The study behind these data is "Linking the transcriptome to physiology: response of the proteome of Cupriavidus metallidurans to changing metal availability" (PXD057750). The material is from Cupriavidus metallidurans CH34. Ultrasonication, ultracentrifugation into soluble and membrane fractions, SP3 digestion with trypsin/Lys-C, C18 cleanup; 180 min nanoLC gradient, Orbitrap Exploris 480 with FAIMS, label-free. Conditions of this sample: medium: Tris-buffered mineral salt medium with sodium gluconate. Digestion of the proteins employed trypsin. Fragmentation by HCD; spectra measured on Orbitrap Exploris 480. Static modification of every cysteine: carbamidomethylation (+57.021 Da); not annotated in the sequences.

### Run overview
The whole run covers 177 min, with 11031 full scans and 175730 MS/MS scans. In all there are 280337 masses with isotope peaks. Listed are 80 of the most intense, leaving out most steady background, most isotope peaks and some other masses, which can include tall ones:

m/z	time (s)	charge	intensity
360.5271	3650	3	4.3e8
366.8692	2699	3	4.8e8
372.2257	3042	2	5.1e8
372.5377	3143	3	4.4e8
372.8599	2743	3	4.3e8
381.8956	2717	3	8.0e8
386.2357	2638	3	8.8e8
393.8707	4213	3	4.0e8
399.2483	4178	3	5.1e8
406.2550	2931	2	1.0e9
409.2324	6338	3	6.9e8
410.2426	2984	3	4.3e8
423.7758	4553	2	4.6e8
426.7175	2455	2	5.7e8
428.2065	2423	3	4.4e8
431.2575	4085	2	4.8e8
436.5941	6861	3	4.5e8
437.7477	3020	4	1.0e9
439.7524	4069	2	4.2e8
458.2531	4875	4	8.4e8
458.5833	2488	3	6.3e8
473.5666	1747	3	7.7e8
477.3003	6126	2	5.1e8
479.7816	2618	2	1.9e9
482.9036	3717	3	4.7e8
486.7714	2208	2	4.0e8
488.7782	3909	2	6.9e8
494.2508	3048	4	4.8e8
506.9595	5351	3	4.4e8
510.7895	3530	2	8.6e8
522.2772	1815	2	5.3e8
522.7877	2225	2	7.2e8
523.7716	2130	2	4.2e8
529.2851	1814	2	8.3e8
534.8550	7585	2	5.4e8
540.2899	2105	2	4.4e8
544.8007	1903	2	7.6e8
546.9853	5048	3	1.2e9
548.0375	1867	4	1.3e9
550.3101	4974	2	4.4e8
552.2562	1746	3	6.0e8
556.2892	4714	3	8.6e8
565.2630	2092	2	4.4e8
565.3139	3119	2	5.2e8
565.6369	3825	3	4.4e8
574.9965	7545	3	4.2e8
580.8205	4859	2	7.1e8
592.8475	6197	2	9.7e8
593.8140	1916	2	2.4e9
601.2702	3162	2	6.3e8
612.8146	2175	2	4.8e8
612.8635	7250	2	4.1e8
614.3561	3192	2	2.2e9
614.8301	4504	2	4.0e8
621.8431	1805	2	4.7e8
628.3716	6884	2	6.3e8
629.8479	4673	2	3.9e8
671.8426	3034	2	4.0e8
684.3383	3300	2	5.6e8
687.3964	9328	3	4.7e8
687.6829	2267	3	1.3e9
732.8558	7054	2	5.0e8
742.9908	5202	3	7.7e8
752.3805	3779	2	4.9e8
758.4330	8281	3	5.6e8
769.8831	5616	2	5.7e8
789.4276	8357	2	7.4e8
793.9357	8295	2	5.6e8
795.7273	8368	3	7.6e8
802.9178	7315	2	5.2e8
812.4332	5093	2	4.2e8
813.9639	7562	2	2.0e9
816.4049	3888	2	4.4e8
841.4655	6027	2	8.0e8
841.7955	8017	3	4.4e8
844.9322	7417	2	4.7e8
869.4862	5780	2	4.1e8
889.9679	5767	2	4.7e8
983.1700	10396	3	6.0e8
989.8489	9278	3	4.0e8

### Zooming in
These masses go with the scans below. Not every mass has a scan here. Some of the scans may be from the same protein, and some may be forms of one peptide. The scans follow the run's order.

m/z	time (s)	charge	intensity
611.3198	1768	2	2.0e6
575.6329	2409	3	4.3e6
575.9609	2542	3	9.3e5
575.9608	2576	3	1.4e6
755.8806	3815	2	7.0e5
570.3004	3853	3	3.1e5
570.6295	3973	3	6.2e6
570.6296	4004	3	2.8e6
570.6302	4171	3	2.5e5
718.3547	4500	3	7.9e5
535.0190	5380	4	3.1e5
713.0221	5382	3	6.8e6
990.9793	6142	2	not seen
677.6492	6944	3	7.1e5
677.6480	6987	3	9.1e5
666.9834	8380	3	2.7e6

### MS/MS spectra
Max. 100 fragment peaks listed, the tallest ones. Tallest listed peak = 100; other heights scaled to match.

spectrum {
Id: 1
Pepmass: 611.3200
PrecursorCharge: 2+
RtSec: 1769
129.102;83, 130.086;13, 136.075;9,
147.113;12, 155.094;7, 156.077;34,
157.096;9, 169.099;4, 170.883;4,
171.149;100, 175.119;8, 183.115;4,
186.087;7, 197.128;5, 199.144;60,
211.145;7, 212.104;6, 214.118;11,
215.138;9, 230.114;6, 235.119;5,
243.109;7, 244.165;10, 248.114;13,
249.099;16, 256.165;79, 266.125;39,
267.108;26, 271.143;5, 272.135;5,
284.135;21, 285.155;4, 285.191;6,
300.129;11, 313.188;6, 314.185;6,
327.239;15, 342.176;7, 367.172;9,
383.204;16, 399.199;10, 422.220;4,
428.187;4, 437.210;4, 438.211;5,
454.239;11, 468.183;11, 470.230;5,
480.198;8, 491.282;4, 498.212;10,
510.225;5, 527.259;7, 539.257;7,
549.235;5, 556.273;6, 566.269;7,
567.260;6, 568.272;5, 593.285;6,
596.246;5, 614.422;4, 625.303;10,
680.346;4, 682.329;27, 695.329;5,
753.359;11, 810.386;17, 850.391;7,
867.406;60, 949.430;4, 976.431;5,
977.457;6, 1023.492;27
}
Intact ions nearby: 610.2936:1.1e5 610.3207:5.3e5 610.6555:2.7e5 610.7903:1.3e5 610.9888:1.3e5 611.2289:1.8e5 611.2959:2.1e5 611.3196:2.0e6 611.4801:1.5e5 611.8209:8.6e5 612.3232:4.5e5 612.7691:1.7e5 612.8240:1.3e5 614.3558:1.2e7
Putative peptide: VVGVGGAGGNAVQH
Certainty: very high
What each peak is:
156.077: y(1) +H
284.135: y(2) +Q
383.204: y(3) +V
454.239: y(4) +A
625.303: y(6) +GN
682.329: y(7) +G
753.359: y(8) +A
810.386: y(9) +G
867.406: y(10) +G
1023.492: y(12) +GV
199.144: b(2) +VV
256.165: b(3) +G
266.125: y(2)-H2O
267.108: y(2)-NH3
437.210: y(4)-NH3
171.149: a(2)
129.102: internal VG-CO
157.096: internal VG
186.087: internal NA
214.118: internal GVG
243.109: internal GNA
285.155: internal NAV
300.129: internal AGGN
313.188: internal VGVG
342.176: internal GNAV

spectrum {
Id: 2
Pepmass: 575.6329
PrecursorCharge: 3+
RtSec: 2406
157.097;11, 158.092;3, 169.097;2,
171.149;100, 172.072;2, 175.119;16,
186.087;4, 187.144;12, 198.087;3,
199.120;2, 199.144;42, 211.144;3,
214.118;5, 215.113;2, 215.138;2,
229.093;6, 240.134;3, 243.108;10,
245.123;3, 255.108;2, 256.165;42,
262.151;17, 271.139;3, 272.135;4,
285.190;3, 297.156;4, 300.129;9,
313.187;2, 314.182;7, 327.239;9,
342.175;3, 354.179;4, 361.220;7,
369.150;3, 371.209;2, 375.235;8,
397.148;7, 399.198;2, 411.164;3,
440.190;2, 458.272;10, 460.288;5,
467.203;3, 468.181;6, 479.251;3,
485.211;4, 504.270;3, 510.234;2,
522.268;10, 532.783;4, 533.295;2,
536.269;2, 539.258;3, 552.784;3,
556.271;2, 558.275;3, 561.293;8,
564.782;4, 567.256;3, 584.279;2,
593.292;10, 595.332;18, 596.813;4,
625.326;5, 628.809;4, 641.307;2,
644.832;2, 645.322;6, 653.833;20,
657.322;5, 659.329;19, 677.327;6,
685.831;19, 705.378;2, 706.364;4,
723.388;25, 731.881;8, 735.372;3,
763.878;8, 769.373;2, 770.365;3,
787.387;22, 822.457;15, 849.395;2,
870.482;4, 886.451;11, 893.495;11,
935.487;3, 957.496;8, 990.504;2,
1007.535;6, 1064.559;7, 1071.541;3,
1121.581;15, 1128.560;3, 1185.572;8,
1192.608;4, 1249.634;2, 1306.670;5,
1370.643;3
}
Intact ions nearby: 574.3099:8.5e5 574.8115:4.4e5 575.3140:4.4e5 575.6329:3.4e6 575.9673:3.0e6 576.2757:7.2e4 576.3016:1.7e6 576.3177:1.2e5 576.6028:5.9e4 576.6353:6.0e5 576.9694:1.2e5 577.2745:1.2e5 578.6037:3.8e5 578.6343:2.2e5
Relative to scan 1, this peptide measures about 503.25 Da heavier. The peaks in common include that scan's b(2) and b(3). Moved by the same mass: scan 1's y(1) to 659.329 (y(5) here), y(2) to 787.387 (y(6) here), y(3) to 886.451 (y(7) here), y(4) to 957.496 (y(8) here), y(6) to 1128.560 (y(10) here).
Putative peptide: VVGVGGAGGNAVQHM[Oxidation]ISR
Certainty: very high
What each peak is:
175.119: y(1) +R
262.151: y(2) +S
375.235: y(3) +I
522.268: y(4) +M[Oxidation]
659.329: y(5) +H
787.387: y(6) +Q
886.451: y(7) +V
957.496: y(8) +A
479.251: y(8)^2
1071.541: y(9) +N
536.269: y(9)^2
1128.560: y(10) +G
564.782: y(10)^2
1185.572: y(11) +G
593.292: y(11)^2
628.809: y(12)^2 +A
657.322: y(13)^2 +G
1370.643: y(14) +G
685.831: y(14)^2
735.372: y(15)^2 +V
763.878: y(16)^2 +G
199.144: b(2) +VV
256.165: b(3) +G
158.092: y(1)-NH3
245.123: y(2)-NH3
458.272: y(4)-CH4SO
595.332: y(5)-CH4SO
723.388: y(6)-CH4SO
769.373: y(6)-H2O
770.365: y(6)-NH3
822.457: y(7)-CH4SO
893.495: y(8)-CH4SO
1007.535: y(9)-CH4SO
504.270: y(9)-CH4SO^2
1064.559: y(10)-CH4SO
532.783: y(10)-CH4SO^2
556.271: y(10)-NH3^2
1121.581: y(11)-CH4SO
561.293: y(11)-CH4SO^2
596.813: y(12)-CH4SO^2
1249.634: y(13)-CH4SO
625.326: y(13)-CH4SO^2
653.833: y(14)-CH4SO^2
677.327: y(14)-NH3^2
731.881: y(16)-CH4SO^2
171.149: a(2)
157.097: internal VG
172.072: internal GN
186.087: internal NA
214.118: internal GVG
229.093: internal GGN
243.108: internal GNA
271.139: internal GVGG
300.129: internal AGGN
313.187: internal VGVG
342.175: internal GNAV

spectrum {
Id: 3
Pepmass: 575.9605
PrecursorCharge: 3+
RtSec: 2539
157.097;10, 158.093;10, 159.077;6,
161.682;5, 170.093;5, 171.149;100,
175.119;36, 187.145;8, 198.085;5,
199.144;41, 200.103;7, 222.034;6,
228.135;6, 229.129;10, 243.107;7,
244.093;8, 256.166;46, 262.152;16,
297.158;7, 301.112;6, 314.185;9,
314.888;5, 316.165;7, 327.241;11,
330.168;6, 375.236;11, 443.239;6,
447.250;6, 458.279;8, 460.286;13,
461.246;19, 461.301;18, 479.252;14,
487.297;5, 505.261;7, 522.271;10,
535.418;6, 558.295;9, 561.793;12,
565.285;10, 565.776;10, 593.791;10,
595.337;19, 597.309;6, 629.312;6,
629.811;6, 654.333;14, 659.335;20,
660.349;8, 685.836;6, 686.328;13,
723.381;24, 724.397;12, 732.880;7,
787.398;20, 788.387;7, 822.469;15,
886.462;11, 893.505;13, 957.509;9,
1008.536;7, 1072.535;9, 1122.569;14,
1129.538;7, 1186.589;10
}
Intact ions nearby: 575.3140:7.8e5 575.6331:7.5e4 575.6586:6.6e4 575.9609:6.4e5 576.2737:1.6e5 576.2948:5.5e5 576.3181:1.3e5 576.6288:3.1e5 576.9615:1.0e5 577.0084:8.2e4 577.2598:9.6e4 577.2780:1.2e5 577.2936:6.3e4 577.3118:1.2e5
Against scan 2, this peptide measures about 0.98 Da heavier. Shared peaks include scan 2's y(2), y(3), y(4), y(5), y(6), y(7), y(8) and y(8)^2. Shifted by that mass, divided by the ion's charge: scan 2's y(9) to 1072.535, y(10) to 1129.538, y(10)^2 to 565.285, y(11)^2 to 593.791, y(12)^2 to 629.312.
Putative peptide: VVGVGGAGGN[Deamidated]AVQHM[Oxidation]ISR
Certainty: very high
What each peak is:
175.119: y(1) +R
262.152: y(2) +S
375.236: y(3) +I
522.271: y(4) +M[Oxidation]
659.335: y(5) +H
330.168: y(5)^2
787.398: y(6) +Q
886.462: y(7) +V
957.509: y(8) +A
479.252: y(8)^2
1072.535: y(9) +N[Deamidated]
1129.538: y(10) +G
565.285: y(10)^2
593.791: y(11)^2 +G
629.312: y(12)^2 +A
686.328: y(14)^2 +GG
199.144: b(2) +VV
256.166: b(3) +G
732.880: b(16)^2
158.093: y(1)-NH3
595.337: y(5)-CH4SO
893.505: y(8)-CH4SO
447.250: y(8)-CH4SO^2
1122.569: y(11)-CH4SO
597.309: y(12)-CH4SO^2
654.333: y(14)-CH4SO^2
1186.589: b(14)-H2O
171.149: a(2)
157.097: internal VG
228.135: internal VQ
244.093: internal GN[Deamidated]A
629.811: y(12)^2 13C

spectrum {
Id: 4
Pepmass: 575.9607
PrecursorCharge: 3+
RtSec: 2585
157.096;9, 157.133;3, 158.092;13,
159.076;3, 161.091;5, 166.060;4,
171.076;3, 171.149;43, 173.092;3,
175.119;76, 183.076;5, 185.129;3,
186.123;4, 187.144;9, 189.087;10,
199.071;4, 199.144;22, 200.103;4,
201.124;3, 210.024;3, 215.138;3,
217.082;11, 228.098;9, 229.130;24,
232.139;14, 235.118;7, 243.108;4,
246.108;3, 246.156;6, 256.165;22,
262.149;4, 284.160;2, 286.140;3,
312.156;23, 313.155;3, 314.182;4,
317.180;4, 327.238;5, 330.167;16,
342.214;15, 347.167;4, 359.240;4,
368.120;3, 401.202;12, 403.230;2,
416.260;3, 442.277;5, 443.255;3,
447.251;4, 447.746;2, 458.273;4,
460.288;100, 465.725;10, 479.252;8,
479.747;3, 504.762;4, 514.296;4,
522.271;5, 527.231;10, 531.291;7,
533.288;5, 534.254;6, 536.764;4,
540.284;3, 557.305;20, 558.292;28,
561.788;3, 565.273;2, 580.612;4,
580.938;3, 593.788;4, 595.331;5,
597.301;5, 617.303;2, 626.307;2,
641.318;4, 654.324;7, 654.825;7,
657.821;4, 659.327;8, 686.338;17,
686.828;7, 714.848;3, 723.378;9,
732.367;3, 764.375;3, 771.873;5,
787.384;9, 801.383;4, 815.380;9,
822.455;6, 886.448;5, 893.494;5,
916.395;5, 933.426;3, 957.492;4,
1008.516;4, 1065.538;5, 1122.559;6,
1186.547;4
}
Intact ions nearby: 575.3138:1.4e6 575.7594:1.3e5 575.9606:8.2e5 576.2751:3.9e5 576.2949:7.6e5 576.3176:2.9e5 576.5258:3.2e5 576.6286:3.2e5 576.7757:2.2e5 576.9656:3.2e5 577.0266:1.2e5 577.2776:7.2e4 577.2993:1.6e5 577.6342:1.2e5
The same precursor as scan 3. Shared peaks include scan 3's y(5)^2, y(6), y(7), y(8), y(8)^2, y(10)^2, y(11)^2 and y(14)^2.
Putative peptide: VVGVGGAGGN[Deamidated]AVQHM[Oxidation]ISR
Certainty: very high
What each peak is:
175.119: y(1) +R
262.149: y(2) +S
522.271: y(4) +M[Oxidation]I
659.327: y(5) +H
330.167: y(5)^2
787.384: y(6) +Q
886.448: y(7) +V
957.492: y(8) +A
479.252: y(8)^2
536.764: y(9)^2 +N[Deamidated]
565.273: y(10)^2 +G
1186.547: y(11) +G
593.788: y(11)^2
657.821: y(13)^2 +GA
686.338: y(14)^2 +G
764.375: y(16)^2 +GV
199.144: b(2) +VV
256.165: b(3) +G
158.092: y(1)-NH3
458.273: y(4)-CH4SO
595.331: y(5)-CH4SO
641.318: y(5)-H2O
822.455: y(7)-CH4SO
893.494: y(8)-CH4SO
447.251: y(8)-CH4SO^2
1008.516: y(9)-CH4SO
504.762: y(9)-CH4SO^2
1065.538: y(10)-CH4SO
1122.559: y(11)-CH4SO
561.788: y(11)-CH4SO^2
654.324: y(14)-CH4SO^2
732.367: y(16)-CH4SO^2
171.149: a(2)
243.108: internal GGAG
286.140: internal N[Deamidated]AV
654.825: y(14)-CH4SO^2 13C

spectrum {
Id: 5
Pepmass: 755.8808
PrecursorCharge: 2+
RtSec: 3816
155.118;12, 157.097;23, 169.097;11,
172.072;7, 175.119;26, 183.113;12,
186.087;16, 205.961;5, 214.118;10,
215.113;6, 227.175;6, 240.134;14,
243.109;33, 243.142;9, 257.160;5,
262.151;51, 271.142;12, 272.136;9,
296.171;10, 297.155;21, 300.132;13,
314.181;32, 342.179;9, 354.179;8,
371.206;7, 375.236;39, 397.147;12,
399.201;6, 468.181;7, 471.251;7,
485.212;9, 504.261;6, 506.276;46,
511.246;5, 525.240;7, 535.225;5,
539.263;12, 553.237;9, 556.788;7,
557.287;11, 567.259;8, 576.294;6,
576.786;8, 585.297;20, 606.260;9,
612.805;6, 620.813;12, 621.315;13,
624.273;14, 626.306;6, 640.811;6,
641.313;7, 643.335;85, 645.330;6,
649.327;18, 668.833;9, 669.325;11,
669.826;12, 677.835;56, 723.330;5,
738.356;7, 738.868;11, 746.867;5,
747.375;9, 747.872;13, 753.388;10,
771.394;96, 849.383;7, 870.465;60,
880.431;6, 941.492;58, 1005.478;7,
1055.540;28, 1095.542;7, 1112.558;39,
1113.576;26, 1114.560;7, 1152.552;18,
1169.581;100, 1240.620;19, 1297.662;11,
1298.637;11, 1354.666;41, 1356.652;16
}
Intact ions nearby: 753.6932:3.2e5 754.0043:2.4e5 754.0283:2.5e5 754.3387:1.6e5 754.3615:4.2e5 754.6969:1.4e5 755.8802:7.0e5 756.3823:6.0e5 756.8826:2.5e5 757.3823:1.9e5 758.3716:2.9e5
Compared with scan 2, this peptide measures about 214.13 Da lighter. The peaks in common include that scan's y(1), y(2) and y(3).
Putative peptide: GVGGAGGNAVQHMISR
Certainty: very high
What each peak is:
175.119: y(1) +R
262.151: y(2) +S
375.236: y(3) +I
506.276: y(4) +M
643.335: y(5) +H
771.394: y(6) +Q
870.465: y(7) +V
941.492: y(8) +A
471.251: y(8)^2
1055.540: y(9) +N
1112.558: y(10) +G
556.788: y(10)^2
1169.581: y(11) +G
585.297: y(11)^2
1240.620: y(12) +A
620.813: y(12)^2
1297.662: y(13) +G
649.327: y(13)^2
1354.666: y(14) +G
677.835: y(14)^2
157.097: b(2) +GV
214.118: b(3) +G
271.142: b(4) +G
342.179: b(5) +A
399.201: b(6) +G
641.313: b(9) +GNA
1005.478: b(12) +VQH
668.833: b(15)^2 +MIS
626.306: y(5)-NH3
753.388: y(6)-H2O
1095.542: y(10)-NH3
1152.552: y(11)-NH3
576.294: y(11)-H2O^2
576.786: y(11)-NH3^2
640.811: y(13)-NH3^2
669.325: y(14)-NH3^2
553.237: b(8)-NH3
624.273: b(9)-NH3
723.330: b(10)-NH3
314.181: a(5)
371.206: a(6)
746.867: prec-H2O^2
747.375: prec-NH3^2
172.072: internal GN
186.087: internal NA
243.109: internal GNA
300.132: internal AGGN
621.315: y(12)^2 13C
669.826: y(14)-NH3^2 13C
747.872: prec-NH3^2 13C

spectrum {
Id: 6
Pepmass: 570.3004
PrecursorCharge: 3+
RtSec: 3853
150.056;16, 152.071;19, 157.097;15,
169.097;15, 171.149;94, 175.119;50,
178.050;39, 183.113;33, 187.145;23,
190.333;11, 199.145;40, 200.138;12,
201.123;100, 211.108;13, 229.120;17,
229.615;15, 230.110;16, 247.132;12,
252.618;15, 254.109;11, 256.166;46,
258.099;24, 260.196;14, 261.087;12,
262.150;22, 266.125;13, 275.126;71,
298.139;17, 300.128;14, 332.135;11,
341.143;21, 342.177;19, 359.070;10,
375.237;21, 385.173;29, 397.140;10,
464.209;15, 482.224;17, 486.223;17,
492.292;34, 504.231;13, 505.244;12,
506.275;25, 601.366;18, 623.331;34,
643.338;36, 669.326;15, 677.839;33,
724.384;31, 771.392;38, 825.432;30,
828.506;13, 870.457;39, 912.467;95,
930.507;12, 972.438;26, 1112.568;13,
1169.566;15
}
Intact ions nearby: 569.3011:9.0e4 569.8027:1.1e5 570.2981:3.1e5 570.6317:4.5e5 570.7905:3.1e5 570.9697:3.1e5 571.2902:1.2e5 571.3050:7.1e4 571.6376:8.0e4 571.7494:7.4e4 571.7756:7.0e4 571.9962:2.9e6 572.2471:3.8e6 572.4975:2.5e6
Compared with scan 2, the neutral mass is about 16.00 Da lighter. The peaks in common include scan 2's b(2), b(3), y(1), y(2) and y(3). Moved by the same mass: scan 2's y(4) to 506.275, y(5) to 643.338, y(6) to 771.392, y(7) to 870.457, y(10) to 1112.568.
Putative peptide: VVGVGGAGGNAVQHMISR
Certainty: very high
What each peak is:
175.119: y(1) +R
262.150: y(2) +S
375.237: y(3) +I
506.275: y(4) +M
643.338: y(5) +H
771.392: y(6) +Q
870.457: y(7) +V
1112.568: y(10) +GNA
1169.566: y(11) +G
677.839: y(14)^2 +GGA
199.145: b(2) +VV
256.166: b(3) +G
724.384: b(16)^2
669.326: y(14)-NH3^2
171.149: a(2)
342.177: internal GNAV

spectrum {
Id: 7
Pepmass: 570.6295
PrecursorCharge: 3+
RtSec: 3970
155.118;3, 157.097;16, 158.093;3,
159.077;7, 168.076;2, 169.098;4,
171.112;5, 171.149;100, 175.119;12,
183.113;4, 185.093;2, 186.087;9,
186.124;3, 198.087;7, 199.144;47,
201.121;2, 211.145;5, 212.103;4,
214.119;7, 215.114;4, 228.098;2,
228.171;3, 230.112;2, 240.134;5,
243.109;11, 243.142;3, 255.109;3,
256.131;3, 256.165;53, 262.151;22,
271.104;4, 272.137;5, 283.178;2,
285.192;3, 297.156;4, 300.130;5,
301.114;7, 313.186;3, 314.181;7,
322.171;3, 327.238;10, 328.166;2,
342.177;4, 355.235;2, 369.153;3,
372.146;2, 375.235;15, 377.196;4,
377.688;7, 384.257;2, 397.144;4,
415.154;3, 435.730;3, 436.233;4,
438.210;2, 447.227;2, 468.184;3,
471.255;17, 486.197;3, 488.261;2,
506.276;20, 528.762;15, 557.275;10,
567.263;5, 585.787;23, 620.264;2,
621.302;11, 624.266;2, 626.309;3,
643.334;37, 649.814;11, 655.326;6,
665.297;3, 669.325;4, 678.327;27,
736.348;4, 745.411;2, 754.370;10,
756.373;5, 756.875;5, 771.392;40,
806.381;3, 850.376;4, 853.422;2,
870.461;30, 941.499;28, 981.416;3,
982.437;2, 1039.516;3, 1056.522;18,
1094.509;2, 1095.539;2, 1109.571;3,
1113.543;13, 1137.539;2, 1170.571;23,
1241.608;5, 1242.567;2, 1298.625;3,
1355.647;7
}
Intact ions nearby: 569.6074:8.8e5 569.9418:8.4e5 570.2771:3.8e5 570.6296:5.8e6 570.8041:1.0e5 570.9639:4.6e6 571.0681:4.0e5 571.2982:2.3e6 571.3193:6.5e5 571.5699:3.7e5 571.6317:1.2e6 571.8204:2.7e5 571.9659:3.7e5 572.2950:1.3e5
Relative to scan 6, the neutral mass is about 0.99 Da heavier. Recurring here: that scan's b(3), y(1), y(2), y(3), y(4), y(5), y(6) and y(7). Shifted by that mass, divided by the ion's charge: that scan's y(10) to 1113.543, y(11) to 1170.571, y(14)^2 to 678.327.
Putative peptide: VVGVGGAGGN[Deamidated]AVQHMISR
Certainty: very high
What each peak is:
175.119: y(1) +R
262.151: y(2) +S
375.235: y(3) +I
506.276: y(4) +M
643.334: y(5) +H
322.171: y(5)^2
771.392: y(6) +Q
870.461: y(7) +V
435.730: y(7)^2
941.499: y(8) +A
471.255: y(8)^2
1056.522: y(9) +N[Deamidated]
528.762: y(9)^2
1113.543: y(10) +G
557.275: y(10)^2
1170.571: y(11) +G
585.787: y(11)^2
1241.608: y(12) +A
621.302: y(12)^2
1298.625: y(13) +G
649.814: y(13)^2
1355.647: y(14) +G
678.327: y(14)^2
756.373: y(16)^2 +GV
199.144: b(2) +VV
256.165: b(3) +G
355.235: b(4) +V
158.093: y(1)-NH3
488.261: y(4)-H2O
626.309: y(5)-NH3
754.370: y(6)-NH3
377.196: y(6)-H2O^2
377.688: y(6)-NH3^2
1095.539: y(10)-H2O
669.325: y(14)-H2O^2
171.149: a(2)
228.171: a(3)
327.238: a(4)
157.097: internal VG
171.112: internal AV
183.113: internal IS-H2O
186.087: internal GGA
201.121: internal IS
214.119: internal GVG
243.109: internal GGAG
301.114: internal AGGN[Deamidated]
313.186: internal VGVG
436.233: internal AVQH
756.875: y(16)^2 13C

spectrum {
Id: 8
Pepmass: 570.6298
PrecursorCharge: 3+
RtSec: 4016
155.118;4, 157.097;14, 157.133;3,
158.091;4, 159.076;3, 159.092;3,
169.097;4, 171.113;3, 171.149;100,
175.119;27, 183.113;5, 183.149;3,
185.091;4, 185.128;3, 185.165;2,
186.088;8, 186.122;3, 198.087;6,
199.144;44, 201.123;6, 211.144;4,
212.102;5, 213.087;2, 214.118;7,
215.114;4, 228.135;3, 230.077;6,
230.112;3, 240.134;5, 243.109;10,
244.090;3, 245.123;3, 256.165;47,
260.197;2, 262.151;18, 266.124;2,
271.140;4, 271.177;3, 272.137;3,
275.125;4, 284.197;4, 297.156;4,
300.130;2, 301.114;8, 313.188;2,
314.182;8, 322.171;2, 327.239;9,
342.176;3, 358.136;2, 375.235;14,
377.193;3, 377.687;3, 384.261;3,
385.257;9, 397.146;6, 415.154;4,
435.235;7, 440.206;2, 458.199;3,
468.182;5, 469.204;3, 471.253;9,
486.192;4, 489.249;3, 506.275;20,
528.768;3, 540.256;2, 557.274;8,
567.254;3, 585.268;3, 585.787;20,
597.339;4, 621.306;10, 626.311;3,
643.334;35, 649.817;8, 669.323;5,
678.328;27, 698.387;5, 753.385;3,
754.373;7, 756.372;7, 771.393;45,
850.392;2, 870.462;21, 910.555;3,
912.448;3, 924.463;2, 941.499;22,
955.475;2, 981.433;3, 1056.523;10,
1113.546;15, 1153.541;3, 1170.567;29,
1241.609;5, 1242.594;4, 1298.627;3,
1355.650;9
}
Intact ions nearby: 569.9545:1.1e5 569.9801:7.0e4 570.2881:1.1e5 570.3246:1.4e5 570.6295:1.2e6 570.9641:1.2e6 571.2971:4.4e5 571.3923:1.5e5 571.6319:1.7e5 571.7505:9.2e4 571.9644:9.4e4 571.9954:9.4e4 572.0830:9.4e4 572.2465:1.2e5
Same precursor as scan 7. Shared peaks include scan 7's y(11)^2, y(12), y(12)^2, y(13), y(13)^2, y(14), y(14)^2 and y(16)^2.
Putative peptide: VVGVGGAGGN[Deamidated]AVQHMISR
Certainty: very high
What each peak is:
175.119: y(1) +R
262.151: y(2) +S
375.235: y(3) +I
506.275: y(4) +M
643.334: y(5) +H
322.171: y(5)^2
771.393: y(6) +Q
870.462: y(7) +V
941.499: y(8) +A
471.253: y(8)^2
1056.523: y(9) +N[Deamidated]
528.768: y(9)^2
1113.546: y(10) +G
557.274: y(10)^2
1170.567: y(11) +G
585.787: y(11)^2
1241.609: y(12) +A
621.306: y(12)^2
1298.627: y(13) +G
649.817: y(13)^2
1355.650: y(14) +G
678.328: y(14)^2
756.372: y(16)^2 +GV
199.144: b(2) +VV
256.165: b(3) +G
597.339: b(8)
158.091: y(1)-NH3
245.123: y(2)-NH3
489.249: y(4)-NH3
626.311: y(5)-NH3
753.385: y(6)-H2O
754.373: y(6)-NH3
377.193: y(6)-H2O^2
377.687: y(6)-NH3^2
924.463: y(8)-NH3
1153.541: y(11)-NH3
669.323: y(14)-H2O^2
171.149: a(2)
157.097: internal VG
171.113: internal AV
183.113: internal IS-H2O
186.088: internal GGA
201.123: internal IS
214.118: internal GVG
228.135: internal VQ
230.077: internal GGN[Deamidated]
243.109: internal GGAG
266.124: internal QH
271.140: internal GVGG
301.114: internal AGGN[Deamidated]
313.188: internal VGVG

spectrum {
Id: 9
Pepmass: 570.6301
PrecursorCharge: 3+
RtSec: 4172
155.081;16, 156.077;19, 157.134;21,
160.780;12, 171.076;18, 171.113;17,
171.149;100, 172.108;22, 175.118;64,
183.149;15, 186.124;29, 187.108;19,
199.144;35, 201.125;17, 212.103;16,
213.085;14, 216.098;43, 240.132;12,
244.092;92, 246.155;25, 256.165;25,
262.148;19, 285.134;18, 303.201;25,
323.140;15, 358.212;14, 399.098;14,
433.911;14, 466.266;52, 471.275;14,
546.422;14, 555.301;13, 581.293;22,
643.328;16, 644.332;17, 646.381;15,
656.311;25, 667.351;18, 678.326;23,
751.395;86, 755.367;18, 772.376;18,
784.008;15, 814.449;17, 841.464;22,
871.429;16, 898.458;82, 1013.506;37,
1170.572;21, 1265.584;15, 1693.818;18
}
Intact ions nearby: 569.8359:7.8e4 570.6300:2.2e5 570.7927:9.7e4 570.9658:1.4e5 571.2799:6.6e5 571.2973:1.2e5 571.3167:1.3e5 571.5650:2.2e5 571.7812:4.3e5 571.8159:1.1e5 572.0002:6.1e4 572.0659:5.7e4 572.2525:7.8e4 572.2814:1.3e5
The same precursor as scan 8, but 3 min later. A modification may sit on another residue here, which would move the fragments between the two sites. The peaks in common include scan 8's b(2), b(3), y(1), y(2), y(5), y(11) and y(14)^2.
Putative peptide: VVGVGGAGGNAVQ[Deamidated]HMISR
Certainty: high
What each peak is:
175.118: y(1) +R
262.148: y(2) +S
643.328: y(5) +HMI
772.376: y(6) +Q[Deamidated]
871.429: y(7) +V
1170.572: y(11)
678.326: y(14)^2 +GGA
199.144: b(2) +VV
256.165: b(3) +G
358.212: y(3)-NH3
171.149: a(2)

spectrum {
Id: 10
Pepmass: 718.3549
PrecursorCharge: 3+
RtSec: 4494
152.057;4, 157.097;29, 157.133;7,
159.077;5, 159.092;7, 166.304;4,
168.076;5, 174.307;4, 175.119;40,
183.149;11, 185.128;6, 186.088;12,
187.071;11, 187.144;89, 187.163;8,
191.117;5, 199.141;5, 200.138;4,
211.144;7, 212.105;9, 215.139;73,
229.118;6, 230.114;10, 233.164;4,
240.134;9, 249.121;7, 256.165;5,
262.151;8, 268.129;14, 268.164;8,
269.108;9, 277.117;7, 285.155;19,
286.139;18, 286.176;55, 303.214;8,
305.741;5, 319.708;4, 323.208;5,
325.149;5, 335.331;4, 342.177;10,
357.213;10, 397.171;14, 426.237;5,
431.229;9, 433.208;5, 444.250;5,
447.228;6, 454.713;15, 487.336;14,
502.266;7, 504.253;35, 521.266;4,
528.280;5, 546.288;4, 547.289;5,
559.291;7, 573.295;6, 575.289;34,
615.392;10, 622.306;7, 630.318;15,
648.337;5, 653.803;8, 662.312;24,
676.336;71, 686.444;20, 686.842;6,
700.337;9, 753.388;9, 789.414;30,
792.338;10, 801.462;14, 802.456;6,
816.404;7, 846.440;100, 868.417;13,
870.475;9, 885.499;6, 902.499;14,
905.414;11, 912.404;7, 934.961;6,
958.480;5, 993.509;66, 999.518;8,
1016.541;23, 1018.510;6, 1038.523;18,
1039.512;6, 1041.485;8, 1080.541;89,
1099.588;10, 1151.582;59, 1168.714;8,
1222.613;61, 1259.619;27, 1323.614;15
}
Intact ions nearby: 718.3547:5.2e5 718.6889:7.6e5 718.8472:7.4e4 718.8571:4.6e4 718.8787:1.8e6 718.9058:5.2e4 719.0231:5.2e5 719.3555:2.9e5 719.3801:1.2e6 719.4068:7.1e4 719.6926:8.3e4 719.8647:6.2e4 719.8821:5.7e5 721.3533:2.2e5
Putative peptide: GVQGVEFICM[Oxidation]NTDAQALKR
Certainty: very high
What each peak is:
175.119: y(1) +R
303.214: y(2) +K
487.336: y(4) +AL
615.392: y(5) +Q
801.462: y(7) +DA
902.499: y(8) +T
1016.541: y(9) +N
1323.614: y(11) +CM[Oxidation]
662.312: y(11)^2
934.961: y(16)^2
157.097: b(2) +GV
285.155: b(3) +Q
342.177: b(4) +G
200.138: y(3)-NH3^2
999.518: y(9)-NH3
1099.588: y(10)-CH4SO
573.295: y(10)-H2O^2
1259.619: y(11)-CH4SO
653.803: y(11)-NH3^2
1039.512: y(18)-H2O^2
268.129: b(3)-NH3
325.149: b(4)-NH3
700.337: b(7)-NH3
Probable second peptide in the scan: TLAASFGLTAGGQSR, charge 2, m/z 718.88; its peaks: b(2) 215.139, y(2) 262.151, b(3) 286.176, b(4) 357.213, y(4) 447.228, y(5) 504.253, y(6) 575.289, b(7) 648.337, y(7) 676.336, y(9) 846.440, y(10) 993.509, y(11) 1080.541, y(12) 1151.582, y(13) 1222.613

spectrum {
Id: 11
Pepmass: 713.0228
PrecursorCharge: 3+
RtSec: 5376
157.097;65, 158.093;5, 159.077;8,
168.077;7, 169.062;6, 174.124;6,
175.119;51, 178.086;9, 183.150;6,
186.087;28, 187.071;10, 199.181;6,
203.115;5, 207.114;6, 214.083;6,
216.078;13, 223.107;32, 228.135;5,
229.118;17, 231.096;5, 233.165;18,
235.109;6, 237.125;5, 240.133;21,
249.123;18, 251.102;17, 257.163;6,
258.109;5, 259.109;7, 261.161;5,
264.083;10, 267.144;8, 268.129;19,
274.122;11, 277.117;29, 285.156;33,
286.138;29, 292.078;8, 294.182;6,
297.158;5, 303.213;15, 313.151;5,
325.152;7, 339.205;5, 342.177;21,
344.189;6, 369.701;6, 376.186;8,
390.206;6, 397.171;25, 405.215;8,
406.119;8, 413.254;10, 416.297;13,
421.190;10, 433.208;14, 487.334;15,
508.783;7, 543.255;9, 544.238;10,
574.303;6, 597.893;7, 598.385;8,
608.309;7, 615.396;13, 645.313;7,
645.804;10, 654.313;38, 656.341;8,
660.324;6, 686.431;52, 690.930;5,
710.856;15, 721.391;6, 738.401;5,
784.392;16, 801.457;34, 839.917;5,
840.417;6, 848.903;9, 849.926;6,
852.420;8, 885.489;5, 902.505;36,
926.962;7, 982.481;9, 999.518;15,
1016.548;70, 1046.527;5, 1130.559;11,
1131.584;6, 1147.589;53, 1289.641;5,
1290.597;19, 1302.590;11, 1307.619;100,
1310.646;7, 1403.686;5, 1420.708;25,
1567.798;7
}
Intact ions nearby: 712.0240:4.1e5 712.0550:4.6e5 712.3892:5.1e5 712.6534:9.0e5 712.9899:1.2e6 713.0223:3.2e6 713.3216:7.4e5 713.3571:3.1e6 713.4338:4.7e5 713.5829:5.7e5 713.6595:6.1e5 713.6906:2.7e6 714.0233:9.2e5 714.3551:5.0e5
Compared with scan 10, the neutral mass is about 16.00 Da lighter. Shared peaks include scan 10's b(4), y(1), y(2), y(4), y(5), y(7), y(8) and y(9). Moved by the same mass, divided by the ion's charge: that scan's y(11) to 1307.619, y(11)^2 to 654.313, y(16)^2 to 926.962.
Putative peptide: GVQGVEFICMNTDAQALKR
Certainty: very high
What each peak is:
175.119: y(1) +R
303.213: y(2) +K
416.297: y(3) +L
487.334: y(4) +A
615.396: y(5) +Q
686.431: y(6) +A
801.457: y(7) +D
902.505: y(8) +T
1016.548: y(9) +N
508.783: y(9)^2
1147.589: y(10) +M
574.303: y(10)^2
1307.619: y(11) +C
654.313: y(11)^2
1420.708: y(12) +I
710.856: y(12)^2
784.392: y(13)^2 +F
848.903: y(14)^2 +E
926.962: y(16)^2 +GV
157.097: b(2) +GV
285.156: b(3) +Q
342.177: b(4) +G
158.093: y(1)-NH3
999.518: y(9)-NH3
1130.559: y(10)-NH3
1290.597: y(11)-NH3
645.313: y(11)-H2O^2
645.804: y(11)-NH3^2
1403.686: y(12)-NH3
982.481: y(17)-NH3^2
267.144: b(3)-H2O
268.129: b(3)-NH3
325.152: b(4)-NH3
257.163: a(3)
159.077: internal DA-CO
186.087: internal QG
187.071: internal DA
228.135: internal VQ
229.118: internal VE
233.165: internal FI-CO
249.123: internal EF-CO
259.109: internal EF-H2O
261.161: internal FI
264.083: internal CM-CO
274.122: internal IC
277.117: internal EF
286.138: internal GVE
292.078: internal CM
376.186: internal VEF
406.119: internal CMN
421.190: internal FIC
433.208: internal GVEF

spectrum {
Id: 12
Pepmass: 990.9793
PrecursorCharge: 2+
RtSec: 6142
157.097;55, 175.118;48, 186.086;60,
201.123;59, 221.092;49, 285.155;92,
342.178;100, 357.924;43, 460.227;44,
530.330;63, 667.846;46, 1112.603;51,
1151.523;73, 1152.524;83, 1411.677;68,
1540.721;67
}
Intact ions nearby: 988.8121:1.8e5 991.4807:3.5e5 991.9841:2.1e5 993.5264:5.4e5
Against scan 11, this peptide measures about 156.10 Da lighter. The peaks in common include scan 11's b(2), b(3) and b(4). Shifted by that mass: that scan's y(6) to 530.330 (y(5) here), y(11) to 1151.523 (y(10) here).
Putative peptide: GVQGVEFICMNTDAQALK
Certainty: high
What each peak is:
530.330: y(5)
1151.523: y(10)
1411.677: y(12) +FI
1540.721: y(13) +E
157.097: b(2) +GV
285.155: b(3) +Q
342.178: b(4) +G
186.086: internal QG
1152.524: y(10) 13C

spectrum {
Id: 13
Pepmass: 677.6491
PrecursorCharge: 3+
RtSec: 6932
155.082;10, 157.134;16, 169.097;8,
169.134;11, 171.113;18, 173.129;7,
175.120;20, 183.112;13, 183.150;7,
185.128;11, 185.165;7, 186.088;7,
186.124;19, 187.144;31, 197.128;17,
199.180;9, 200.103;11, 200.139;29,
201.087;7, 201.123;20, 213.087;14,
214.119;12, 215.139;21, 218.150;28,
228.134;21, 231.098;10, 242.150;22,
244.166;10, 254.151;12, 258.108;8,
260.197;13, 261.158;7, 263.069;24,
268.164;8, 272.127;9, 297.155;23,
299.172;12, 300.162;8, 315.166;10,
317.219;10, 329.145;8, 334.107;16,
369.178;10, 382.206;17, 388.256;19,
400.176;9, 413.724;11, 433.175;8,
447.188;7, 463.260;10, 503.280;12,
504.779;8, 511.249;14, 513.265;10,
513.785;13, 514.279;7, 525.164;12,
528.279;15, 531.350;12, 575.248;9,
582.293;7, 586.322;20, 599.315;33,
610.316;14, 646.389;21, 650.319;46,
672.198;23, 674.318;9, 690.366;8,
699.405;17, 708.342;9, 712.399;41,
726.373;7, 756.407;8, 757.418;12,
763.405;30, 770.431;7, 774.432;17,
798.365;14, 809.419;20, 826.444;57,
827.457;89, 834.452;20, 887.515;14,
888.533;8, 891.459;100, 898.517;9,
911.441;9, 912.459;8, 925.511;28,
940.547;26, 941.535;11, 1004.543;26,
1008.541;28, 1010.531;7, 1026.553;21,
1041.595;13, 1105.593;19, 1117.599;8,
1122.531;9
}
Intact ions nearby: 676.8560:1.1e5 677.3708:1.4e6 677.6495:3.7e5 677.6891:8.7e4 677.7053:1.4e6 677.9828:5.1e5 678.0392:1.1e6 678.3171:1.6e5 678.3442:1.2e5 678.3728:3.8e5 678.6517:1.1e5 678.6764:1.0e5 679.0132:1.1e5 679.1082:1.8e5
Putative peptide: M[Oxidation]DFDM[Oxidation]IETEIQDGTIIK
Certainty: high
What each peak is:
260.197: y(2) +IK
187.144: y(3)^2 +I
531.350: y(5) +GT
774.432: y(7) +QD
887.515: y(8) +I
1117.599: y(10) +TE
263.069: b(2) +M[Oxidation]D
525.164: b(4) +FD
672.198: b(5) +M[Oxidation]
Probable second peptide in the scan: AKAEQALNVTLGAIM[Oxidation]DAVAK, charge 3, m/z 677.37; its peaks: b(2) 200.139, y(2) 218.150, y(3) 317.219, y(4) 388.256, y(5) 503.280, b(5) 528.279, b(6) 599.315, y(6) 650.319, b(7) 712.399, y(7) 763.405, b(8) 826.444, y(9) 891.459, b(9) 925.511, y(10) 1004.543, b(10) 1026.553, y(11) 1105.593

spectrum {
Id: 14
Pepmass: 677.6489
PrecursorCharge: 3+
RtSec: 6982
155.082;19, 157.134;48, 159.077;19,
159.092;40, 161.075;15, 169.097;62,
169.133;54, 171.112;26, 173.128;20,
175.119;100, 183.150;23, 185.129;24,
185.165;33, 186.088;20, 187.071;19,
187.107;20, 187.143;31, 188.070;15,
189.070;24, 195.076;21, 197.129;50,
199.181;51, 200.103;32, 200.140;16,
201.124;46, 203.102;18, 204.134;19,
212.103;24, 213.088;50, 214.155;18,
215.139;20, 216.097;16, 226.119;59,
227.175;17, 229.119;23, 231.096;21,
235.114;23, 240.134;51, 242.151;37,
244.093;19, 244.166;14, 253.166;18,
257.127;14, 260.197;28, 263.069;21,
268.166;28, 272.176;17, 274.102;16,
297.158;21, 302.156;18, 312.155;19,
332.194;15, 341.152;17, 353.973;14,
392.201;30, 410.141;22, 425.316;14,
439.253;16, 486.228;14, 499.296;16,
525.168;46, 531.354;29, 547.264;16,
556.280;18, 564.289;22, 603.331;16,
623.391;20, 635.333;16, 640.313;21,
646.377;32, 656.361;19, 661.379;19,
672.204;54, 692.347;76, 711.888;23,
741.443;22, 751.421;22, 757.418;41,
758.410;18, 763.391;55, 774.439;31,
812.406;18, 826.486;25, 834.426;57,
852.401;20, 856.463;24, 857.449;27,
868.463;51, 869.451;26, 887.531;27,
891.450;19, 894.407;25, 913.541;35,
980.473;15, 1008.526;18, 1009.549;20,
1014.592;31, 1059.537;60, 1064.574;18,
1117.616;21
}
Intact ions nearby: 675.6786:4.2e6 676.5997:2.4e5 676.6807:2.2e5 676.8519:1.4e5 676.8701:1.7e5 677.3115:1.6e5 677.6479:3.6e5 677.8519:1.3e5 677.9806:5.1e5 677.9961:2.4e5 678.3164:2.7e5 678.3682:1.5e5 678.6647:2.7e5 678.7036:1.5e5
Same precursor as scan 13. The peaks in common include that scan's b(4), b(5), y(2), y(3)^2, y(5), y(7), y(8) and y(10).
Putative peptide: M[Oxidation]DFDM[Oxidation]IETEIQDGTIIK
Certainty: high
What each peak is:
260.197: y(2) +IK
187.143: y(3)^2 +I
531.354: y(5) +GT
646.377: y(6) +D
774.439: y(7) +Q
887.531: y(8) +I
1117.616: y(10) +TE
263.069: b(2) +M[Oxidation]D
410.141: b(3) +F
525.168: b(4) +D
672.204: b(5) +M[Oxidation]
757.418: y(7)-NH3
Probable second peptide in the scan: GMIWAADIDPQAAGANFAGR, charge 3, m/z 678.00; its peaks: y(1) 175.119, b(2) 189.070, b(3) 302.156, y(5) 564.289, y(6) 635.333, y(7) 692.347, y(8) 763.391, y(9) 834.426, y(11) 1059.537

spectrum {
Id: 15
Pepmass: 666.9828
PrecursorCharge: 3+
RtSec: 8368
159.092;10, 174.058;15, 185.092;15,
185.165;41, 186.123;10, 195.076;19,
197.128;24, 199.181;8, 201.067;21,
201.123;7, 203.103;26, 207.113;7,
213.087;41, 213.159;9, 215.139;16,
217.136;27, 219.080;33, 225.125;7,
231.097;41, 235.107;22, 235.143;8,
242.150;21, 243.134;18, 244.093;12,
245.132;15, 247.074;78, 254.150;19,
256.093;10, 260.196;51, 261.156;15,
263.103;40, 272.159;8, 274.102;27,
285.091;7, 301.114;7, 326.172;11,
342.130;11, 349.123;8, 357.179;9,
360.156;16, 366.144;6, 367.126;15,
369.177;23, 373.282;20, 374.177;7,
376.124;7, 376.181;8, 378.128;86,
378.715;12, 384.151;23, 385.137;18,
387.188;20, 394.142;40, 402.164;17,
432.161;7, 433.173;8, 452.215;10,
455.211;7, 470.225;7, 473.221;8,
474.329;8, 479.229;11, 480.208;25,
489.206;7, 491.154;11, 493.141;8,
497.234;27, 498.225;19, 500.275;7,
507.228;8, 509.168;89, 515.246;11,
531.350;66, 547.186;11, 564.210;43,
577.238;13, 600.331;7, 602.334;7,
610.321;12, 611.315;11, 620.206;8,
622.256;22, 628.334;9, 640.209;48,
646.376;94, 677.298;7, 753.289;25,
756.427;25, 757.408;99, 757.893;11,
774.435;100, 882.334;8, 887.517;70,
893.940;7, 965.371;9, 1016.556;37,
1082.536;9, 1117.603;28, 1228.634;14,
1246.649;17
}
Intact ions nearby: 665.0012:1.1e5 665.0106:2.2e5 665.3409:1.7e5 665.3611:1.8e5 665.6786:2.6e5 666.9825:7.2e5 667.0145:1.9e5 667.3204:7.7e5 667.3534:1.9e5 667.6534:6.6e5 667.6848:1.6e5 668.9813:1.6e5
Relative to scan 14, the neutral mass is about 32.00 Da lighter. Shared peaks include that scan's y(2), y(5), y(6), y(7), y(8) and y(10). Moved by the same mass: scan 14's b(5) to 640.209.
Putative peptide: MDFDMIETEIQDGTIIK
Certainty: very high
What each peak is:
260.196: y(2) +IK
373.282: y(3) +I
474.329: y(4) +T
531.350: y(5) +G
646.376: y(6) +D
774.435: y(7) +Q
887.517: y(8) +I
1016.556: y(9) +E
1117.603: y(10) +T
1246.649: y(11) +E
247.074: b(2) +MD
394.142: b(3) +F
509.168: b(4) +D
640.209: b(5) +M
753.289: b(6) +I
882.334: b(7) +E
756.427: y(7)-H2O
757.408: y(7)-NH3
378.715: y(7)-H2O^2
500.275: y(9)-NH3^2
1228.634: y(11)-H2O
491.154: b(4)-H2O
965.371: b(8)-H2O
219.080: a(2)
366.144: a(3)
197.128: internal TI-H2O
203.103: internal ET-CO
213.087: internal ET-H2O
215.139: internal TI
217.136: internal MI-CO
225.125: internal IE-H2O
231.097: internal ET
235.107: internal DF-CO
242.150: internal IQ
243.134: internal IE
244.093: internal QD
245.132: internal MI
254.150: internal GTI-H2O
256.093: internal DGT-H2O
263.103: internal DF
272.159: internal GTI
274.102: internal DGT
301.114: internal QDG
360.156: internal DMI
374.177: internal MIE
378.128: internal DFD
387.188: internal DGTI
402.164: internal QDGT
473.221: internal IETE
507.228: internal FDMI

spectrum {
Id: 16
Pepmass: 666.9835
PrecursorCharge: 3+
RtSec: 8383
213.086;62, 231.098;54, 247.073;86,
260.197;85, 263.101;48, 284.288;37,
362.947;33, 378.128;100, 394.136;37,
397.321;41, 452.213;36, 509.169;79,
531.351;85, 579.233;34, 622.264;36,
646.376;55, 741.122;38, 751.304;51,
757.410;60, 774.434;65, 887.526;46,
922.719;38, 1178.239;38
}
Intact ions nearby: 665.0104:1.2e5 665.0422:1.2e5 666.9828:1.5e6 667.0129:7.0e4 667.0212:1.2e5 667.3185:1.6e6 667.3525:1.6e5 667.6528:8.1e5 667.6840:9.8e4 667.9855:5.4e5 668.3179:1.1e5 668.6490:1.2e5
Same precursor as scan 15 and at about the same time. Shared peaks include that scan's b(2), b(3), b(4), y(2), y(5), y(6), y(7) and y(8).
Putative peptide: MDFDMIETEIQDGTIIK
Certainty: very high
What each peak is:
260.197: y(2) +IK
531.351: y(5) +GTI
646.376: y(6) +D
774.434: y(7) +Q
887.526: y(8) +I
247.073: b(2) +MD
394.136: b(3) +F
509.169: b(4) +D
757.410: y(7)-NH3
213.086: internal ET-H2O
231.098: internal ET
263.101: internal DF
378.128: internal DFD

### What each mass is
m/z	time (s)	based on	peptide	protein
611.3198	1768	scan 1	VVGVGGAGGNAVQH	ftsZ
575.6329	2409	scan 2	VVGVGGAGGNAVQHM[Oxidation]ISR	ftsZ
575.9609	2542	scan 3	VVGVGGAGGN[Deamidated]AVQHM[Oxidation]ISR	ftsZ
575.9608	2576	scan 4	VVGVGGAGGN[Deamidated]AVQHM[Oxidation]ISR	ftsZ
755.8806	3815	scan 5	GVGGAGGNAVQHMISR	ftsZ
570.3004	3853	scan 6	VVGVGGAGGNAVQHMISR	ftsZ
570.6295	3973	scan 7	VVGVGGAGGN[Deamidated]AVQHMISR	ftsZ
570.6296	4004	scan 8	VVGVGGAGGN[Deamidated]AVQHMISR	ftsZ
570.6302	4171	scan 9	VVGVGGAGGNAVQ[Deamidated]HMISR	ftsZ
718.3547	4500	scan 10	GVQGVEFICM[Oxidation]NTDAQALKR	ftsZ
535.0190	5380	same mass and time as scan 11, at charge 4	GVQGVEFICMNTDAQALKR	ftsZ
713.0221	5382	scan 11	GVQGVEFICMNTDAQALKR	ftsZ
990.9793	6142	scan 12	GVQGVEFICMNTDAQALK	ftsZ
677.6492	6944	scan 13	M[Oxidation]DFDM[Oxidation]IETEIQDGTIIK	ftsZ
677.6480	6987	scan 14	M[Oxidation]DFDM[Oxidation]IETEIQDGTIIK	ftsZ
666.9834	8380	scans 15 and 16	MDFDMIETEIQDGTIIK	ftsZ

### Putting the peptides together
- Scans 1, 2, 3, 4, 5, 6, 7, 8, 9, 10, 11, 12, 13, 14, 15 and 16: 6 peptides of Cell division protein FtsZ (ftsZ, Q1LIN1). These scans cover residues 1-54 of its 396 residues.